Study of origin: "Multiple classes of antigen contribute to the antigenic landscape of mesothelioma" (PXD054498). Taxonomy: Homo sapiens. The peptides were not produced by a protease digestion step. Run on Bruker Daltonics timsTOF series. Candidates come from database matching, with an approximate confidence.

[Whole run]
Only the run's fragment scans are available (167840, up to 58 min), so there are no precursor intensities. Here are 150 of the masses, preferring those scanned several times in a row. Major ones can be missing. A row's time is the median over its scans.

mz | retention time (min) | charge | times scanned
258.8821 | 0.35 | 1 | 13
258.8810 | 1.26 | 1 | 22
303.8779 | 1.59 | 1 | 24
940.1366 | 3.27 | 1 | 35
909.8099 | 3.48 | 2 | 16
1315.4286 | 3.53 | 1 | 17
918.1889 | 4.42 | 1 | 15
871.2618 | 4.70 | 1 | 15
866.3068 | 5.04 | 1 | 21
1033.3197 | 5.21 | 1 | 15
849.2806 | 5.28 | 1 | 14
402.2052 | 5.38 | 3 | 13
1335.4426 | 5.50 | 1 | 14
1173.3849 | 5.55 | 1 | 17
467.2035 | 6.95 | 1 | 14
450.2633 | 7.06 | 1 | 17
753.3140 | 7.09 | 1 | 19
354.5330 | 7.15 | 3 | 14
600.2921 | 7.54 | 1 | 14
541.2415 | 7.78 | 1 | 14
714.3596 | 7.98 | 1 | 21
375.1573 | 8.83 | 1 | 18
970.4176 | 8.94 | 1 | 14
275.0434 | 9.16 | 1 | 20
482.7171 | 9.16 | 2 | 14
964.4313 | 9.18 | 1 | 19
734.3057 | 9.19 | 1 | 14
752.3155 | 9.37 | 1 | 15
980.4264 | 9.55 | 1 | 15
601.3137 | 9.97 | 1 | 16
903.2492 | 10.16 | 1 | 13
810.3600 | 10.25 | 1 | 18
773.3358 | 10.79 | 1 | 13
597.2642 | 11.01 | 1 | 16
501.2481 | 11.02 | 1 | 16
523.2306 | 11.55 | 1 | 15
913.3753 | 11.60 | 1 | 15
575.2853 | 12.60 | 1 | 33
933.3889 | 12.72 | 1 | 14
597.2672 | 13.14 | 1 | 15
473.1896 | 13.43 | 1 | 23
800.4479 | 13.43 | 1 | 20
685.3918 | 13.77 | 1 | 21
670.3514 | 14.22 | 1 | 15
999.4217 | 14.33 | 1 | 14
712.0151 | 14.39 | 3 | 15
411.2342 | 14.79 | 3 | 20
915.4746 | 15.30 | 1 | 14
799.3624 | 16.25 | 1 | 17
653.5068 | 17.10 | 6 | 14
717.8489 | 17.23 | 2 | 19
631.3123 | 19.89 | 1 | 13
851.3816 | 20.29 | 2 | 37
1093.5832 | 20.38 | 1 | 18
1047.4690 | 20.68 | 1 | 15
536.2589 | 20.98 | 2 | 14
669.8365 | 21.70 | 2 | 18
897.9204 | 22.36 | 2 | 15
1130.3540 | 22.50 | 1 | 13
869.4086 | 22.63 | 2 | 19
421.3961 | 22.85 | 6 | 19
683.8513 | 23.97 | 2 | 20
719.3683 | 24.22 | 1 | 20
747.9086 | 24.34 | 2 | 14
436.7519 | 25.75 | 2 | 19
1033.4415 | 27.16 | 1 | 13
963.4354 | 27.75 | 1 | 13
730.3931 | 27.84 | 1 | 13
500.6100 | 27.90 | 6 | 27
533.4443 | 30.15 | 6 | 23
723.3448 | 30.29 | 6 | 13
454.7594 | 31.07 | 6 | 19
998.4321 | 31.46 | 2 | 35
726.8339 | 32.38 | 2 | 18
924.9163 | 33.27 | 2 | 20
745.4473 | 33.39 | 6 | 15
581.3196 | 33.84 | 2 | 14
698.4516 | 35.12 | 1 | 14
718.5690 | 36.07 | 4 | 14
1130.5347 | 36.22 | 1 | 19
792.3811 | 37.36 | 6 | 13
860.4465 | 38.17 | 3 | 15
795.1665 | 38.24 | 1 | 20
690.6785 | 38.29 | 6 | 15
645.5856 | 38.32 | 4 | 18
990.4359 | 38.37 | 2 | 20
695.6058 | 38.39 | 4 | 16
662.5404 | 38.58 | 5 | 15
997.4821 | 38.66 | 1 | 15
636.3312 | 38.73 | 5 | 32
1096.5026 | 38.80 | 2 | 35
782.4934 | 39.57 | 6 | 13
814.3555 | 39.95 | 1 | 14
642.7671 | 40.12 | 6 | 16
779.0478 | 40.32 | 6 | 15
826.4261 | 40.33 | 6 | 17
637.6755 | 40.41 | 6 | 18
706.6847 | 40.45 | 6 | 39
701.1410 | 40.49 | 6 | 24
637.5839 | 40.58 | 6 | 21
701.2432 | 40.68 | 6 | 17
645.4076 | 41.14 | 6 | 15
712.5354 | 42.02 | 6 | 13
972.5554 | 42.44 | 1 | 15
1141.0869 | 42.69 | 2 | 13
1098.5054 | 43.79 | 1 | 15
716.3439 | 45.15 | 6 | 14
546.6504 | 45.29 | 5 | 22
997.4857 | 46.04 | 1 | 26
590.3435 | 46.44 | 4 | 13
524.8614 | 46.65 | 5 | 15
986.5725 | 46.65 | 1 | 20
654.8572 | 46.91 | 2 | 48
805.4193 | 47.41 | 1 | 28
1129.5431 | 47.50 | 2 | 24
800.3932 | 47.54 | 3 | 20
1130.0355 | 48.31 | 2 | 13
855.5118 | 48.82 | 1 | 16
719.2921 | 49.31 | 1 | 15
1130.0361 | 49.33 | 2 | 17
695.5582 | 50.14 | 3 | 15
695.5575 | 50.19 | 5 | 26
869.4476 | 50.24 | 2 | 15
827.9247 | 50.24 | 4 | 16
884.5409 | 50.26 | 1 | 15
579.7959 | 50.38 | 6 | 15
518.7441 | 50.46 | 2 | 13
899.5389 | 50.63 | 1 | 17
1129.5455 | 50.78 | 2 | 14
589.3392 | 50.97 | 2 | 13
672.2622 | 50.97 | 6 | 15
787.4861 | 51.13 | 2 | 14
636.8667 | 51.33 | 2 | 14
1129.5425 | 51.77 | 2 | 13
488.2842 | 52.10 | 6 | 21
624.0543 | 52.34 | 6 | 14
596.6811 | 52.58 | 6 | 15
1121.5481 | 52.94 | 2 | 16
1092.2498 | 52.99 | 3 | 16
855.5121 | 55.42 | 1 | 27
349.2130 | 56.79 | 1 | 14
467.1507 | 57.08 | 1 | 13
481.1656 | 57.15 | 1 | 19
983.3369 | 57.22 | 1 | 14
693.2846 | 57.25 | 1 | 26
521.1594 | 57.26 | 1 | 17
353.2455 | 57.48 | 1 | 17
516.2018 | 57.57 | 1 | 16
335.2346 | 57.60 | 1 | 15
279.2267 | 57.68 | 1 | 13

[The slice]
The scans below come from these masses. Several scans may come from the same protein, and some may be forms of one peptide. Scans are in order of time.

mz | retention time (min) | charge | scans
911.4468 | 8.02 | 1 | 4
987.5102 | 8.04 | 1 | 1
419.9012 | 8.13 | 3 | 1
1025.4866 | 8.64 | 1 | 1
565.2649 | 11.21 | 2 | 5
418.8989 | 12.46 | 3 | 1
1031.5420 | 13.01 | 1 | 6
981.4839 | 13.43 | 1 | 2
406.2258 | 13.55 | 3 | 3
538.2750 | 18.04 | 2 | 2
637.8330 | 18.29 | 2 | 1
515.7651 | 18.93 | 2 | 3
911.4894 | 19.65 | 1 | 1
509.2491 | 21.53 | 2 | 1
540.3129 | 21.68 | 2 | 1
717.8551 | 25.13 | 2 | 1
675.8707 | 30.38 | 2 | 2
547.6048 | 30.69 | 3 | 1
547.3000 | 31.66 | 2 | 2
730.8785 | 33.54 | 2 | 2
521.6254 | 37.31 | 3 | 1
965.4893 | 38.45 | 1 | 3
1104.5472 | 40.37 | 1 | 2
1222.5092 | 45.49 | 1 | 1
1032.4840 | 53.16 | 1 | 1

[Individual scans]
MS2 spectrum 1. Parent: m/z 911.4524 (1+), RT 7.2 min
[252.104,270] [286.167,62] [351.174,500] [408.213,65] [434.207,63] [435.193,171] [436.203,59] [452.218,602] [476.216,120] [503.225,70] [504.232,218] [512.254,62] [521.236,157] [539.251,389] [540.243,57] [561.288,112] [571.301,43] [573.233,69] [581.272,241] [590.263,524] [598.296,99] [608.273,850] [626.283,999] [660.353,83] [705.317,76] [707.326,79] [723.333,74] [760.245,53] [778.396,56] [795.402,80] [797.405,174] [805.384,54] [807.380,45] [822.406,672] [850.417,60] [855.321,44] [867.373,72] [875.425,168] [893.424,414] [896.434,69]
Putative IDs:
#1 NHVTSSPVA (99%)
Matched peaks:
252.104: b2
286.167: y3
351.174: b3
434.207: b4-H2O
435.193: b4-NH3
436.203: b4-NH3 isotope
452.218: b4
521.236: b5-H2O
539.251: b5
561.288: y6
598.296: a6
608.273: b6-H2O
626.283: b6
660.353: y7
705.317: b7-H2O
723.333: b7
797.405: y8
805.384: b8-NH3
822.406: b8
893.424: p-H2O

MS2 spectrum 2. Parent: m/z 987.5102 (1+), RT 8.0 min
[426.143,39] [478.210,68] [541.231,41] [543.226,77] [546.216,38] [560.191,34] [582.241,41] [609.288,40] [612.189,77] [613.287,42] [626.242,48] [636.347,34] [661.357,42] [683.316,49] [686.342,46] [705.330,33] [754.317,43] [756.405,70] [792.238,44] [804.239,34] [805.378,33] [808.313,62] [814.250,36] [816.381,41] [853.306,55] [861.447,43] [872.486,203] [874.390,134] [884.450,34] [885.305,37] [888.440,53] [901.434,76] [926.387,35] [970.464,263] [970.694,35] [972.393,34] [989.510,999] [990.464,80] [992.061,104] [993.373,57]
Putative IDs:
#1 DVAAQQSLR (85%)
Matched peaks:
613.287: b6
683.316: b7-NH3
756.405: y7-NH3
872.486: y8
970.464: p-NH3

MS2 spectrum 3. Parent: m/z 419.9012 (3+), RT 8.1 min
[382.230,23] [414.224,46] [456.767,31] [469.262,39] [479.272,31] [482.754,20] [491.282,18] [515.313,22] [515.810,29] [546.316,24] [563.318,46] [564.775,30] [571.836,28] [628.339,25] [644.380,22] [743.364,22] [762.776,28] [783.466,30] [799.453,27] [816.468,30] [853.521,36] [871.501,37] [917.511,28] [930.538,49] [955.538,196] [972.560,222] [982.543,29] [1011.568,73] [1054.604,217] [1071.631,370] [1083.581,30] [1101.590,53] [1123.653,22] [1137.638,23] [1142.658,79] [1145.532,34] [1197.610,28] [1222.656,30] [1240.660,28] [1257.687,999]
Putative IDs:
#1 DAVTAREAIRR (99%)
Matched peaks:
414.224: p-NH3^3+
563.318: y10-NH3^2+
571.836: y10^2+
644.380: y5
743.364: b7
871.501: y7
955.538: y8-NH3
972.560: y8
1054.604: y9-NH3
1071.631: y9
1083.581: b10
1142.658: y10
1257.687: p

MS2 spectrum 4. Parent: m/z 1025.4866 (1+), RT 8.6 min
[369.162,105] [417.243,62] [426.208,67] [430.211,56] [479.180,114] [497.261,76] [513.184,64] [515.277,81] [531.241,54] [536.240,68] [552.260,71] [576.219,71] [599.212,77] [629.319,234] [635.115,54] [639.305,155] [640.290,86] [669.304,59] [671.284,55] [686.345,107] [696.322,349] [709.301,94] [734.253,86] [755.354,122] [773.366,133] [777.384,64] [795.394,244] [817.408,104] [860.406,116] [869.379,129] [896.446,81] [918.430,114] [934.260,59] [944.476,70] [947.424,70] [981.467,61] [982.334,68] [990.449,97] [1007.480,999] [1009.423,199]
Putative IDs:
#1 ETVGKNGSSF (99%)
Matched peaks:
497.261: b5-H2O
515.277: b5
629.319: b6
639.305: y6
669.304: b7-NH3
686.345: b7
696.322: y7
755.354: b8-H2O
773.366: b8
777.384: y8-H2O
795.394: y8
860.406: b9
896.446: y9
1007.480: p-H2O

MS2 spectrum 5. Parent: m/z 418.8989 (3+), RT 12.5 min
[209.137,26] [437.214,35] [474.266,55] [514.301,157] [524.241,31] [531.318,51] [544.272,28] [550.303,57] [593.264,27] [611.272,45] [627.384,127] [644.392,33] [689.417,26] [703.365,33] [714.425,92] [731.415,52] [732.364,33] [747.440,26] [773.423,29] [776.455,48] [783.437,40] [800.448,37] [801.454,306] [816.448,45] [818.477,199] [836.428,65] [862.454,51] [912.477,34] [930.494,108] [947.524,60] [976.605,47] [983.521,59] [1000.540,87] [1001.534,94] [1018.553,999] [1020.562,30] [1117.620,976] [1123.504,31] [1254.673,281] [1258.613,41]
Putative IDs:
#1 HVAESSLSRLR (99%)
Matched peaks:
209.137: a2
437.214: b4
474.266: y8^2+
514.301: y4-NH3
524.241: b5
593.264: b6-H2O
611.272: b6
627.384: y5-NH3
714.425: y6-NH3
801.454: y7-NH3
818.477: y7
930.494: y8-NH3
947.524: y8
1000.540: y9-H2O
1001.534: y9-NH3
1018.553: y9
1117.620: y10
1254.673: p

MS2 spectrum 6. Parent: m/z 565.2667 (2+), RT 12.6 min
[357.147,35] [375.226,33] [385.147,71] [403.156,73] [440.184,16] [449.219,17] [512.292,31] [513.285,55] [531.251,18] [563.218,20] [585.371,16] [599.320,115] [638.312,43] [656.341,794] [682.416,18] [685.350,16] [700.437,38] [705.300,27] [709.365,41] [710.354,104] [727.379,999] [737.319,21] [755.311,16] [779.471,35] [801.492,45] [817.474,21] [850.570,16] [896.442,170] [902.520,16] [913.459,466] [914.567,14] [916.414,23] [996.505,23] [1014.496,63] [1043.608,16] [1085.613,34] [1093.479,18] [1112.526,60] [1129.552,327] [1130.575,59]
Putative IDs:
#1 DTWAGSHSLR (99%)
Matched peaks:
375.226: y3
385.147: b3-H2O
403.156: b3
512.292: y4
599.320: y5
656.341: y6
709.365: y7-H2O
710.354: y7-NH3
727.379: y7
755.311: b7
896.442: y8-NH3
913.459: y8
996.505: y9-H2O
1014.496: y9

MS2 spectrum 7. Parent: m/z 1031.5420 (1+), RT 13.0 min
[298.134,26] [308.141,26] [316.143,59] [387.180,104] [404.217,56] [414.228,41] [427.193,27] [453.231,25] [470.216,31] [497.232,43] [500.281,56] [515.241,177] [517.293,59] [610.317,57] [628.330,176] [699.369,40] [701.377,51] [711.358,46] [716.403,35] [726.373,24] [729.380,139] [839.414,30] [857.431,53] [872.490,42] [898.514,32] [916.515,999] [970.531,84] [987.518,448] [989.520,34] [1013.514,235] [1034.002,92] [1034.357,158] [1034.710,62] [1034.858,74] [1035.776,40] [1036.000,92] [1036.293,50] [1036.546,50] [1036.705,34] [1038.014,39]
Putative IDs:
#1 DTVAQITQR (99%)
Matched peaks:
316.143: b3
387.180: b4
404.217: y3
414.228: internal AQIT
497.232: b5-H2O
500.281: y4-NH3
515.241: b5
517.293: y4
610.317: b6-H2O
628.330: b6
699.369: y6-NH3
701.377: a7
711.358: b7-H2O
716.403: y6
729.380: b7
839.414: b8-H2O
857.431: b8
898.514: y8-H2O
916.515: y8
1013.514: p-H2O

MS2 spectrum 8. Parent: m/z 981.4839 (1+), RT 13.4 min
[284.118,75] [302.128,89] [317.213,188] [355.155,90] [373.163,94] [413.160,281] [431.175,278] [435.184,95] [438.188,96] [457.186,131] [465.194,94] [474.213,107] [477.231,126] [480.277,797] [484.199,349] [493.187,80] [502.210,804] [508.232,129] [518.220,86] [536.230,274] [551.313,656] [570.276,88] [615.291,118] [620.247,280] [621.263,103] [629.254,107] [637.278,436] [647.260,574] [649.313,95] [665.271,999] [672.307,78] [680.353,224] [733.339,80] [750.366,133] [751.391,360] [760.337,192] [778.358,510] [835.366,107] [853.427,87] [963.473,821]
Putative IDs:
#1 ETAEAYLGK (99%)
Matched peaks:
302.128: b3
317.213: y3
373.163: internal TAEA
413.160: b4-H2O
431.175: b4
435.184: internal AEAY
474.213: a5
477.231: internal EAYL
480.277: y4
484.199: b5-H2O
502.210: b5
551.313: y5
637.278: a6
647.260: b6-H2O
665.271: b6
680.353: y6
750.366: a7
751.391: y7
760.337: b7-H2O
778.358: b7
835.366: b8
963.473: p-H2O

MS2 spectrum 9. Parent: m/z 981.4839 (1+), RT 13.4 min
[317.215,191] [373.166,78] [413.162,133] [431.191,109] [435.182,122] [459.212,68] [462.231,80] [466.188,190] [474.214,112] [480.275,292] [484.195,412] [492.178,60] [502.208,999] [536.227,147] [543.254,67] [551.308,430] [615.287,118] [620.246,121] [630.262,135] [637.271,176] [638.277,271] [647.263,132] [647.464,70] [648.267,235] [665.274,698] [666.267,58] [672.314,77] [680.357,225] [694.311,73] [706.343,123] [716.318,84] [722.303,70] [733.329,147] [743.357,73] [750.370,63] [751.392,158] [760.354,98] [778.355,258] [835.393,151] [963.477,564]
Same precursor as scan 8 and at about the same time. Shared peaks include that scan's b5, b6, b7, y3, y4, y5, y6 and y7.
Putative IDs:
#1 ETAEAYLGK (99%)
Matched peaks:
317.215: y3
373.166: internal TAEA
413.162: b4-H2O
435.182: internal AEAY
474.214: a5
480.275: y4
484.195: b5-H2O
502.208: b5
551.308: y5
637.271: a6
647.263: b6-H2O
665.274: b6
666.267: b6 isotope
680.357: y6
750.370: a7
751.392: y7
760.354: b7-H2O
778.355: b7
835.393: b8
963.477: p-H2O

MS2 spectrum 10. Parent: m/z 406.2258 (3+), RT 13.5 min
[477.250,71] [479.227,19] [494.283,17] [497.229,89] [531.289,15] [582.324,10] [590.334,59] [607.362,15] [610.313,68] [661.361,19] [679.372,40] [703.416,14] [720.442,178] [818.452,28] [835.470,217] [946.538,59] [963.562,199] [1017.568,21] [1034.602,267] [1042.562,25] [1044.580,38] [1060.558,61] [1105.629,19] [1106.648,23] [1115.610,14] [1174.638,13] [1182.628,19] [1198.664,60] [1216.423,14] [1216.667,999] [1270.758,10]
Putative IDs:
#1 (pyro)-QAAKDLLYRR (99%)
Matched peaks:
477.250: y3-NH3
479.227: b5-H2O
494.283: y3
497.229: b5
582.324: a6
590.334: y4-NH3
607.362: y4
610.313: b6
703.416: y5-NH3
720.442: y5
818.452: y6-NH3
835.470: y6
946.538: y7-NH3
963.562: y7
1017.568: y8-NH3
1034.602: y8
1042.562: b9
1105.629: y9
1106.648: y9 isotope
1216.667: p

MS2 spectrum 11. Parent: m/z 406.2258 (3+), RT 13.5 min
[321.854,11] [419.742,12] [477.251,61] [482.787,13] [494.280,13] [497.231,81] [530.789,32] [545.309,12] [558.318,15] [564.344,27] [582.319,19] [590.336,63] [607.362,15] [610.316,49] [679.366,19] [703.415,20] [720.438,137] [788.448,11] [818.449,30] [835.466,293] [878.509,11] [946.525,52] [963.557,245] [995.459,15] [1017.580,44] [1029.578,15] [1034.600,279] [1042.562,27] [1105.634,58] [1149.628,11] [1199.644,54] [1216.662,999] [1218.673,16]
Same precursor as scan 10 and at about the same time. The peaks in common include scan 10's b9, y3, y4, y5, y6, y7, y8 and y9.
Putative IDs:
#1 (pyro)-QAAKDLLYRR (99%)
Matched peaks:
321.854: y7^3+
477.251: y3-NH3
494.280: y3
497.231: b5
582.319: a6
590.336: y4-NH3
607.362: y4
610.316: b6
703.415: y5-NH3
720.438: y5
818.449: y6-NH3
835.466: y6
946.525: y7-NH3
963.557: y7
1017.580: y8-NH3
1034.600: y8
1042.562: b9
1105.634: y9
1216.662: p

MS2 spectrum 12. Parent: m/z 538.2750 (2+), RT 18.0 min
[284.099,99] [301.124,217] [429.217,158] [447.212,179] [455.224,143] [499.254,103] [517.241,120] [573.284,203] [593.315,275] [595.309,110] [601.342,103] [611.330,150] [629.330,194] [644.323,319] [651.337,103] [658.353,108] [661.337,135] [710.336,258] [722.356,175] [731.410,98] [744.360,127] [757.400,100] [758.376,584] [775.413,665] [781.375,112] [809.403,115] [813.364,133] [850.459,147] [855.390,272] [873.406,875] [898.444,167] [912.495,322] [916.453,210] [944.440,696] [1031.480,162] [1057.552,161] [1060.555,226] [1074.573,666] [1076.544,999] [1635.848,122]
Putative IDs:
#1 YHKSLEDAL (99%)
Matched peaks:
301.124: b2
429.217: b3
447.212: y4
601.342: a5
611.330: b5-H2O
629.330: b5
757.400: y7-H2O
758.376: b6
775.413: y7
855.390: b7-H2O
873.406: b7
912.495: y8
916.453: a8
944.440: b8

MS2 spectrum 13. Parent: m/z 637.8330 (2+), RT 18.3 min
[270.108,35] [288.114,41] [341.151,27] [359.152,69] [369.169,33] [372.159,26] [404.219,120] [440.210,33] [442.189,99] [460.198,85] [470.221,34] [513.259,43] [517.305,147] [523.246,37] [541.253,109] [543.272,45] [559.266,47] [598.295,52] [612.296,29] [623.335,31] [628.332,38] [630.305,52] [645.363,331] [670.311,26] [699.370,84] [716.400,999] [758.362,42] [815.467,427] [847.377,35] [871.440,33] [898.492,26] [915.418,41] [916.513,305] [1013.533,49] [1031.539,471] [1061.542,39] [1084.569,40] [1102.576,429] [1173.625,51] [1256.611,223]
Against scan 7, this peptide measures about 243.12 Da heavier. Recurring here: scan 7's y3, y4, y6 and y8. Shifted by that mass: scan 7's b3 to 559.266 (b6 here), b4 to 630.305 (b7 here), b5 to 758.362 (b8 here), b6 to 871.440 (b9 here).
Putative IDs:
#1 TAADTVAQITQR (99%)
Matched peaks:
270.108: internal ADT-H2O
288.114: internal ADT
359.152: b4
404.219: y3
442.189: b5-H2O
460.198: b5
517.305: y4
541.253: b6-H2O
559.266: b6
612.296: b7-H2O
628.332: y5-NH3
630.305: b7
645.363: y5
699.370: y6-NH3
716.400: y6
758.362: b8
815.467: y7
871.440: b9
916.513: y8
1013.533: y9-H2O
1031.539: y9
1084.569: y10-H2O
1102.576: y10

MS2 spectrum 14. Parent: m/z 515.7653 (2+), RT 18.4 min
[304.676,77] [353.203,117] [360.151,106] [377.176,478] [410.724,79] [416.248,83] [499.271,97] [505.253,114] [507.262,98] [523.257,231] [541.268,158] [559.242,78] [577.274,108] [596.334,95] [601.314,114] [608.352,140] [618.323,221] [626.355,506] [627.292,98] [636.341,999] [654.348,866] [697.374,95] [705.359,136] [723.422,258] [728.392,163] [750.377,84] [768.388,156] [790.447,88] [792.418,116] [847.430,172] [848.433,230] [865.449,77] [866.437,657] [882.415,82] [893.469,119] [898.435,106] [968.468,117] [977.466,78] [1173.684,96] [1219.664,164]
Putative IDs:
#1 HTKSSLPNF (99%)
Matched peaks:
360.151: y3-NH3
377.176: y3
416.248: internal KSSL
507.262: p-NH3^2+
523.257: b5-H2O
541.268: b5
626.355: a6
636.341: b6-H2O
654.348: b6
792.418: y7
847.430: b8-H2O
848.433: b8-NH3
865.449: b8
893.469: y8

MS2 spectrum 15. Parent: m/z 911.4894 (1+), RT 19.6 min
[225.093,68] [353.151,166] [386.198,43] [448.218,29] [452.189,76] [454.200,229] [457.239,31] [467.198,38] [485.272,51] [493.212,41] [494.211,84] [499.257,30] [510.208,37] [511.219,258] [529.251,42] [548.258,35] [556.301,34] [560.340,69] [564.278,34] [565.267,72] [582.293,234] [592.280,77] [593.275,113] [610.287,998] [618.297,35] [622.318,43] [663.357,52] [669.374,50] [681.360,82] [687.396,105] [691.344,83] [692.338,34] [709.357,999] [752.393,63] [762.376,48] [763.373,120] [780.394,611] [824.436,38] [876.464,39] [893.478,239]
Putative IDs:
#1 SHQTGVVAL (99%)
Matched peaks:
225.093: b2
353.151: b3
386.198: internal QTGV
454.200: b4
493.212: b5-H2O
511.219: b5
582.293: a6
592.280: b6-H2O
593.275: b6-NH3
610.287: b6
669.374: y7-H2O
681.360: a7
687.396: y7
691.344: b7-H2O
692.338: b7-NH3
709.357: b7
752.393: a8
762.376: b8-H2O
763.373: b8-NH3
780.394: b8
824.436: y8
893.478: p-H2O

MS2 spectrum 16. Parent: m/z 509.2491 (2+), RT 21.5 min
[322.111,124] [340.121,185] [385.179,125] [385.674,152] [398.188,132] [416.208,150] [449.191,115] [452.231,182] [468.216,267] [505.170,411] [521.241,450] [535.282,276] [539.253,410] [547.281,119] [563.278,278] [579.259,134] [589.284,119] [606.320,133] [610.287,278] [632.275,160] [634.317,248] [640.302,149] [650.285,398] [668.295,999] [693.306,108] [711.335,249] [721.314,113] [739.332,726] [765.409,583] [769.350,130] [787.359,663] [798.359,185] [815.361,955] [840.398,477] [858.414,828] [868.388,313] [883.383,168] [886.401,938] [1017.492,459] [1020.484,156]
Putative IDs:
#1 DHSKAEFAL (99%)
Matched peaks:
322.111: b3-H2O
340.121: b3
416.208: internal SKAE
468.216: b4
521.241: b5-H2O
539.253: b5
640.302: a6
650.285: b6-H2O
668.295: b6
765.409: y7
787.359: a7
815.361: b7
858.414: a8
868.388: b8-H2O
886.401: b8
1017.492: p

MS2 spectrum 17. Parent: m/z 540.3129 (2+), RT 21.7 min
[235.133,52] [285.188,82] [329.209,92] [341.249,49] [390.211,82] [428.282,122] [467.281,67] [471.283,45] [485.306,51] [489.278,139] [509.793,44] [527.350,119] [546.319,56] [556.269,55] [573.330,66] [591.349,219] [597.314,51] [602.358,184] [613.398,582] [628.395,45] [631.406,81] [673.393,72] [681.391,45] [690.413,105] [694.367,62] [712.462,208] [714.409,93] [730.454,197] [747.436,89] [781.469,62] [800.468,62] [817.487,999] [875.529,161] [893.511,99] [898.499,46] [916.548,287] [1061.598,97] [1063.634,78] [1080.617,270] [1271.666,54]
Putative IDs:
#1 YVSKIVGKW (99%)
Matched peaks:
285.188: internal VGK
341.249: internal KIV
390.211: y3
428.282: internal VSKI
489.278: y4
573.330: b5-H2O
591.349: b5
602.358: y5
673.393: b6-NH3
690.413: b6
730.454: y6
747.436: b7
800.468: y7-NH3
817.487: y7
875.529: b8
916.548: y8

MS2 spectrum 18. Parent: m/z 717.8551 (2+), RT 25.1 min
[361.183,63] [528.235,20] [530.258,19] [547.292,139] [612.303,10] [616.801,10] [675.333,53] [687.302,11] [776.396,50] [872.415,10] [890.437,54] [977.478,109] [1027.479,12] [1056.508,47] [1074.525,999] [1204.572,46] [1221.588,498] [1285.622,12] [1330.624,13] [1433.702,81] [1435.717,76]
Putative IDs:
#1 NVFPSNTQPFQR (99%)
Matched peaks:
361.183: b3
528.235: b5-NH3
547.292: y4
776.396: y6
890.437: y7
977.478: y8
1056.508: y9-H2O
1074.525: y9
1204.572: y10-NH3
1221.588: y10

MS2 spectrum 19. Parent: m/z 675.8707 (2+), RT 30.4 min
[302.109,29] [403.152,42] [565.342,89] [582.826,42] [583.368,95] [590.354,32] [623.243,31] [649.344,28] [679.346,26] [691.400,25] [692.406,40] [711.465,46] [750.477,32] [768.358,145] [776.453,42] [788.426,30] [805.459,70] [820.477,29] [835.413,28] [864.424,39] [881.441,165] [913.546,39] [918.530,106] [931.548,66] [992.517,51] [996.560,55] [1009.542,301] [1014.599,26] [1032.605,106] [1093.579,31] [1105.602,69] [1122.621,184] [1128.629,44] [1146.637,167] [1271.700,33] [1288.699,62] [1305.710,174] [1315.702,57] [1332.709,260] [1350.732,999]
Putative IDs:
#1 EVIKLKGYTNW (99%)
Matched peaks:
302.109: y2-NH3
403.152: y3-NH3
583.368: b5
623.243: y5-NH3
711.465: b6
750.477: b7-H2O
768.358: y6
864.424: y7-NH3
881.441: y7
913.546: b8-H2O
931.548: b8
992.517: y8-NH3
1009.542: y8
1014.599: b9-H2O
1032.605: b9
1105.602: y9-NH3
1122.621: y9
1128.629: b10-H2O
1146.637: b10
1350.732: p

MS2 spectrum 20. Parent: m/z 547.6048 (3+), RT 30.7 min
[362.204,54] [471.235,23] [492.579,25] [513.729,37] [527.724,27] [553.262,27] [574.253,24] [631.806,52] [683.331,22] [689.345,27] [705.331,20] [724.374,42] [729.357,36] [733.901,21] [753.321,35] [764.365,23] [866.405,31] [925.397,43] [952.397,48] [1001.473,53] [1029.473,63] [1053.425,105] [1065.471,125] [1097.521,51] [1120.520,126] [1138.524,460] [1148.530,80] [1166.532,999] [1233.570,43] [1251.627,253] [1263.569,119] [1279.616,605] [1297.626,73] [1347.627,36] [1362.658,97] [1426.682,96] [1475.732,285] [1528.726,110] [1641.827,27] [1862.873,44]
Putative IDs:
#1 LTENDRHYHIPVF (99%)
Matched peaks:
362.204: y3
631.806: b10-NH3^2+
705.331: y11-NH3^2+
729.357: b6
764.365: y12^2+
866.405: b7
1001.473: a8
1029.473: b8
1138.524: a9
1148.530: b9-H2O
1166.532: b9
1251.627: a10
1279.616: b10
1297.626: y10
1426.682: y11
1475.732: b12

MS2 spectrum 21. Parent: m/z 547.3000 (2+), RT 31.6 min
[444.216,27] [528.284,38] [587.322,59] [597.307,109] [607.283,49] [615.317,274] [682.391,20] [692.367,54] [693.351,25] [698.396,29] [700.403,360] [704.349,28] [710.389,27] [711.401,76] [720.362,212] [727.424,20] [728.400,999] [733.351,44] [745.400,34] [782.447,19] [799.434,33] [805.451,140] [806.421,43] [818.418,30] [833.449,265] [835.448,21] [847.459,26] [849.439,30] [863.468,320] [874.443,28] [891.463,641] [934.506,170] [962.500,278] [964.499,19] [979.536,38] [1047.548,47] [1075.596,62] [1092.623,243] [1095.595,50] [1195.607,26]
Putative IDs:
#1 NRIGSSLYAL (99%)
Matched peaks:
528.284: b5
587.322: a6
597.307: b6-H2O
615.317: b6
700.403: a7
728.400: b7
863.468: a8
874.443: b8-NH3
891.463: b8
934.506: a9
962.500: b9

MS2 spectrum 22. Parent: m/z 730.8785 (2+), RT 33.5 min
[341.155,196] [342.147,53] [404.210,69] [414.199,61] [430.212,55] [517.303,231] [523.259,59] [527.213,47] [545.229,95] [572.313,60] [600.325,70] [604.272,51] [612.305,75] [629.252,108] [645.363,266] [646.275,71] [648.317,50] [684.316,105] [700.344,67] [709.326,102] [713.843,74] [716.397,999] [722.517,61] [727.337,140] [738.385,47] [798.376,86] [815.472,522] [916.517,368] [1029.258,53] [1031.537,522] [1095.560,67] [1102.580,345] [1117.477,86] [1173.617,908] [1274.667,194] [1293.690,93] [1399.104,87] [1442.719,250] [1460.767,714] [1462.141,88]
Compared with scan 13, this peptide measures about 186.09 Da heavier. The peaks in common include scan 13's y4, y5, y6, y7, y8, y9 and y10. Shifted by that mass: scan 13's b5 to 646.275 (b6 here).
Putative IDs:
#1 WTAADTVAQITQR (99%)
Matched peaks:
341.155: b3-H2O
430.212: b4
517.303: y4
527.213: b5-H2O
545.229: b5
645.363: y5
646.275: b6
716.397: y6
727.337: b7-H2O
798.376: b8-H2O
815.472: y7
916.517: y8
1031.537: y9
1102.580: y10
1173.617: y11
1274.667: y12

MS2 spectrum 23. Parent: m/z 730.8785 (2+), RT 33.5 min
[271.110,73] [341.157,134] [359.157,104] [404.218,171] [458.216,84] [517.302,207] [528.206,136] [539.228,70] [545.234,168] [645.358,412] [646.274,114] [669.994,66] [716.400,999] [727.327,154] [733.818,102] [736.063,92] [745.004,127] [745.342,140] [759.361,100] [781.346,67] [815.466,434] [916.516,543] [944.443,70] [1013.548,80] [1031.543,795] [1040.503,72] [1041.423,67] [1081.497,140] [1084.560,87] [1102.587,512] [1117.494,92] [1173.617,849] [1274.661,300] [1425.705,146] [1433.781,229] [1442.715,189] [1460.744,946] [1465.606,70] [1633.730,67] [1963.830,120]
The same precursor as scan 22 and at about the same time. Recurring here: that scan's y5, y6, y7, y8, y9, y10, y11 and y12.
Putative IDs:
#1 WTAADTVAQITQR (99%)
Matched peaks:
341.157: b3-H2O
359.157: internal TAAD
404.218: y3
517.302: y4
545.234: b5
645.358: y5
646.274: b6
716.400: y6
727.327: b7-H2O
745.342: b7
815.466: y7
916.516: y8
944.443: b9
1013.548: y9-H2O
1031.543: y9
1040.503: b10-NH3
1084.560: y10-H2O
1102.587: y10
1173.617: y11
1274.661: y12
1460.744: p

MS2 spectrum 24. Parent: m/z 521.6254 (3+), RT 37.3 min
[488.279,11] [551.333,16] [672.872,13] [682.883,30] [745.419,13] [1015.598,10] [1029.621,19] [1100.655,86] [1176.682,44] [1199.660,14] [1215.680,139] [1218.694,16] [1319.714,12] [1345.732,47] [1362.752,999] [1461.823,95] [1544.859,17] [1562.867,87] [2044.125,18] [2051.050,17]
Putative IDs:
#1 TVFDAKRLIGRTW (99%)
Matched peaks:
672.872: y11-H2O^2+
745.419: y6
1029.621: y8
1100.655: y9
1215.680: y10
1345.732: y11-NH3
1362.752: y11
1461.823: y12
1562.867: p

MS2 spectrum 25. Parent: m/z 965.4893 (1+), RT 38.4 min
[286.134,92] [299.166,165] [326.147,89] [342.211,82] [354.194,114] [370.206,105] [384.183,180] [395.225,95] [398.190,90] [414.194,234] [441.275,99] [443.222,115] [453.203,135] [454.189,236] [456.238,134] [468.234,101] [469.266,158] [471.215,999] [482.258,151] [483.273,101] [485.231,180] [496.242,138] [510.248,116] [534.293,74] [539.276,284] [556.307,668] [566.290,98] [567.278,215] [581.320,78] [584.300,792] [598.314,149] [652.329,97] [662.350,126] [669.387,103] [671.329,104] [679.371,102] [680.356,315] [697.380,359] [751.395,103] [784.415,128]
Putative IDs:
#1 DVAQGILSY (99%)
Matched peaks:
286.134: b3
299.166: internal VAQ
370.206: internal AQGI
414.194: b4
443.222: a5
453.203: b5-H2O
454.189: b5-NH3
471.215: b5
534.293: y5-H2O
556.307: a6
566.290: b6-H2O
567.278: b6-NH3
584.300: b6
662.350: y6-H2O
669.387: a7
679.371: b7-H2O
680.356: y6
697.380: b7
751.395: y7
784.415: b8

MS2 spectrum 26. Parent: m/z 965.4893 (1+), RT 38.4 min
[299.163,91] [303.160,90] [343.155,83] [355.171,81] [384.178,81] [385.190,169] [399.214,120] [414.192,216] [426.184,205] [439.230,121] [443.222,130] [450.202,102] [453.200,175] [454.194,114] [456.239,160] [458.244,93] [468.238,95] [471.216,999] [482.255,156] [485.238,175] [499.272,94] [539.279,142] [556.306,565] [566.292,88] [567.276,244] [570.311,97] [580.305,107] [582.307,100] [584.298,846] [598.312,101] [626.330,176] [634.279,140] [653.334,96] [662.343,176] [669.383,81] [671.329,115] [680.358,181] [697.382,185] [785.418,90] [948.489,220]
The same precursor as scan 25 and at about the same time. Shared peaks include scan 25's b4, b5, b6, b7 and y6.
Putative IDs:
#1 DVAQGILSY (99%)
Matched peaks:
414.192: b4
443.222: a5
453.200: b5-H2O
454.194: b5-NH3
471.216: b5
556.306: a6
566.292: b6-H2O
567.276: b6-NH3
584.298: b6
662.343: y6-H2O
669.383: a7
680.358: y6
697.382: b7

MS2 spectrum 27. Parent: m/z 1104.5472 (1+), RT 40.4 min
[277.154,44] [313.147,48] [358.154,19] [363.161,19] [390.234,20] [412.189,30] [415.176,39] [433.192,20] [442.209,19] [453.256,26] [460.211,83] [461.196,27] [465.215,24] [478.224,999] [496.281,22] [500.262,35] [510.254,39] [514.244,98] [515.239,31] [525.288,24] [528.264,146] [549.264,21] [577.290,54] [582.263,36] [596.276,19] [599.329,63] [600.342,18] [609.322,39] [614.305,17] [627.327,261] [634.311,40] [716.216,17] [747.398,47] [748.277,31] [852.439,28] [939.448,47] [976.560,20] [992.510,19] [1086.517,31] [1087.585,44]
Putative IDs:
#1 EEVIGVPQSF (99%)
Matched peaks:
313.147: internal PQS
358.154: b3
363.161: y3-H2O
460.211: y4-H2O
478.224: y4
500.262: a5
510.254: b5-H2O
528.264: b5
577.290: y5
599.329: a6
600.342: a6 isotope
609.322: b6-H2O
627.327: b6
634.311: y6
747.398: y7
852.439: b8
939.448: b9
1086.517: p-H2O

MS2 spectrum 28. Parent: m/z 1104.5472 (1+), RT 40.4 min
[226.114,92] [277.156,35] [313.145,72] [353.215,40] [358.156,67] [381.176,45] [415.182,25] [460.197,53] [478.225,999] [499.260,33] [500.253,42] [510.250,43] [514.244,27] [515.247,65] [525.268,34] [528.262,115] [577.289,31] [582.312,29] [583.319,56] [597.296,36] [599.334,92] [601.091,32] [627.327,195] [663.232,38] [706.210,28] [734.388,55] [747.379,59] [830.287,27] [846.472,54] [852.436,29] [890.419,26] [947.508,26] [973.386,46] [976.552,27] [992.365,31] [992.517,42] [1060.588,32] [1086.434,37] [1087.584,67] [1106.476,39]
Same precursor as scan 27 and at about the same time. Shared peaks include that scan's b3, b5, b6, b8, y4 and y5.
Putative IDs:
#1 EEVIGVPQSF (99%)
Matched peaks:
226.114: internal PQ
313.145: internal PQS
358.156: b3
381.176: y3
478.225: y4
510.250: b5-H2O
528.262: b5
577.289: y5
599.334: a6
627.327: b6
747.379: y7
846.472: y8
852.436: b8

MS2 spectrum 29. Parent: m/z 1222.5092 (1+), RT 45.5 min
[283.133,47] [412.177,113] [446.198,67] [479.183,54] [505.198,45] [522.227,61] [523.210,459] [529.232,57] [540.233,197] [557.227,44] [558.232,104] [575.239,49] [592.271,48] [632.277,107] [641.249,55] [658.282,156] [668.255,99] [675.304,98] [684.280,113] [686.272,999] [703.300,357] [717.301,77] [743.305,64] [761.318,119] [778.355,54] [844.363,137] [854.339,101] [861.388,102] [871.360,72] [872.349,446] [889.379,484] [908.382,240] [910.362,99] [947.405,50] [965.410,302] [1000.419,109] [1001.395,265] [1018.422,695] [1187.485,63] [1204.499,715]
Putative IDs:
#1 QEGPQYWEW (99%)
Matched peaks:
283.133: internal GPQ
412.177: b4
446.198: internal GPQY
479.183: internal YWE
522.227: b5-H2O
523.210: b5-NH3
540.233: b5
675.304: a6
686.272: b6-NH3
703.300: b6
861.388: a7
871.360: b7-H2O
872.349: b7-NH3
889.379: b7
908.382: y6
947.405: y7-H2O
965.410: y7
1000.419: b8-H2O
1001.395: b8-NH3
1018.422: b8
1204.499: p-H2O

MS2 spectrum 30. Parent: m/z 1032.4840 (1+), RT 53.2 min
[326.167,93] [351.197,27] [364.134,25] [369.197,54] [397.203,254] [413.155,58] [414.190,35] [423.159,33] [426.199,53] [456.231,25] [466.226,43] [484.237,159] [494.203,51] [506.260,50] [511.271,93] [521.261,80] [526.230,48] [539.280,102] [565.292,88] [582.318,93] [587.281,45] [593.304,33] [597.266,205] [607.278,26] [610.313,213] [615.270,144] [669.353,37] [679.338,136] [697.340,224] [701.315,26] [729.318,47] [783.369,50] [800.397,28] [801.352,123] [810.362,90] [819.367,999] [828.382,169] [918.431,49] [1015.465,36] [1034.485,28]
Putative IDs:
#1 NVPDLASMW (99%)
Matched peaks:
326.167: internal PDL
397.203: internal PDLA
423.159: y3
426.199: b4
484.237: internal PDLAS
494.203: y4
521.261: b5-H2O
539.280: b5
582.318: a6
593.304: b6-NH3
607.278: y5
610.313: b6
615.270: internal PDLASM
669.353: a7
679.338: b7-H2O
697.340: b7
800.397: a8
801.352: y7-H2O
810.362: b8-H2O
819.367: y7
828.382: b8
918.431: y8
1015.465: p-NH3

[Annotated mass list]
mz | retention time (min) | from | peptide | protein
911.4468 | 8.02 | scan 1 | NHVTSSPVA | POGZ
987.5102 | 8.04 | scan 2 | DVAAQQSLR | LRRC41
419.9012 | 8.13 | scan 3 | DAVTAREAIRR | LRRC41
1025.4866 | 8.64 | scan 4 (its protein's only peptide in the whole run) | ETVGKNGSSF | WDR25 (rests on one peptide)
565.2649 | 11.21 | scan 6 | DTWAGSHSLR | HLA-F
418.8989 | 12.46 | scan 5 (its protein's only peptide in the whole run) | HVAESSLSRLR | FBXL15 (rests on one peptide)
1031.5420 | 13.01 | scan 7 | DTVAQITQR | HLA-F
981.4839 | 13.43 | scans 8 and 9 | ETAEAYLGK | HSPA5
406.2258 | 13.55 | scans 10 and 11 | (pyro)-QAAKDLLYRR | SNX6 (or a close relative)
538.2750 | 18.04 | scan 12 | YHKSLEDAL | ANXA6
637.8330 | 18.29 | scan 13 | TAADTVAQITQR | HLA-F
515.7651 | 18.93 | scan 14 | HTKSSLPNF | SNX6
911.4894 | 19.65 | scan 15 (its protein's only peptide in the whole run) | SHQTGVVAL | TMEM201 (rests on one peptide)
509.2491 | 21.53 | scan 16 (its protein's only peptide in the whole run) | DHSKAEFAL | OGFOD1 (rests on one peptide)
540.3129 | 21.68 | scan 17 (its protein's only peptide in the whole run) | YVSKIVGKW | GALNS (rests on one peptide)
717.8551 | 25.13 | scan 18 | NVFPSNTQPFQR | WDFY3
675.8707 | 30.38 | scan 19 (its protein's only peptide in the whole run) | EVIKLKGYTNW | LDHB (rests on one peptide)
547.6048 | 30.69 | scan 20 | LTENDRHYHIPVF | OTULINL
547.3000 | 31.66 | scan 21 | NRIGSSLYAL | SNX6
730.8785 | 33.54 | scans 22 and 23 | WTAADTVAQITQR | HLA-F
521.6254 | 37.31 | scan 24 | TVFDAKRLIGRTW | HSPA5
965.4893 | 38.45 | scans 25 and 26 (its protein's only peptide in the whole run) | DVAQGILSY | GZMH (rests on one peptide)
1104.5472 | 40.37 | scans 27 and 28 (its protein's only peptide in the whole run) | EEVIGVPQSF | BAG1 (rests on one peptide)
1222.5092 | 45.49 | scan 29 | QEGPQYWEW | HLA-F
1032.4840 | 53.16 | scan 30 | NVPDLASMW | WDFY3

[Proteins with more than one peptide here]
- Scans 2 and 3: 2 peptides of Leucine-rich repeat-containing protein 41 (LRRC41, Q15345). These scans cover residues 207-215 and 777-787 of its 812 residues.
- Scans 6, 7, 13, 22, 23 and 29: 5 peptides of HLA class I histocompatibility antigen, alpha chain F (HLA-F, P30511). These scans cover residues 18-27, 75-83 and 154-166 of its 346 residues.
- Scans 8, 9 and 24: 2 peptides of Endoplasmic reticulum chaperone BiP (HSPA5, P11021). These scans cover residues 91-103 and 155-163 of its 654 residues.
- Scans 10, 11, 14 and 21: 3 peptides of Sorting nexin-6 (SNX6, Q9UNH7). These scans cover residues 51-59, 246-255 and 304-313 of its 406 residues. 1 of the peptides could also come from a close relative.
- Scans 18 and 30: 2 peptides of WD repeat and FYVE domain-containing protein 3 (WDFY3, Q8IZQ1). These scans cover residues 735-746 and 1881-1889 of its 3526 residues.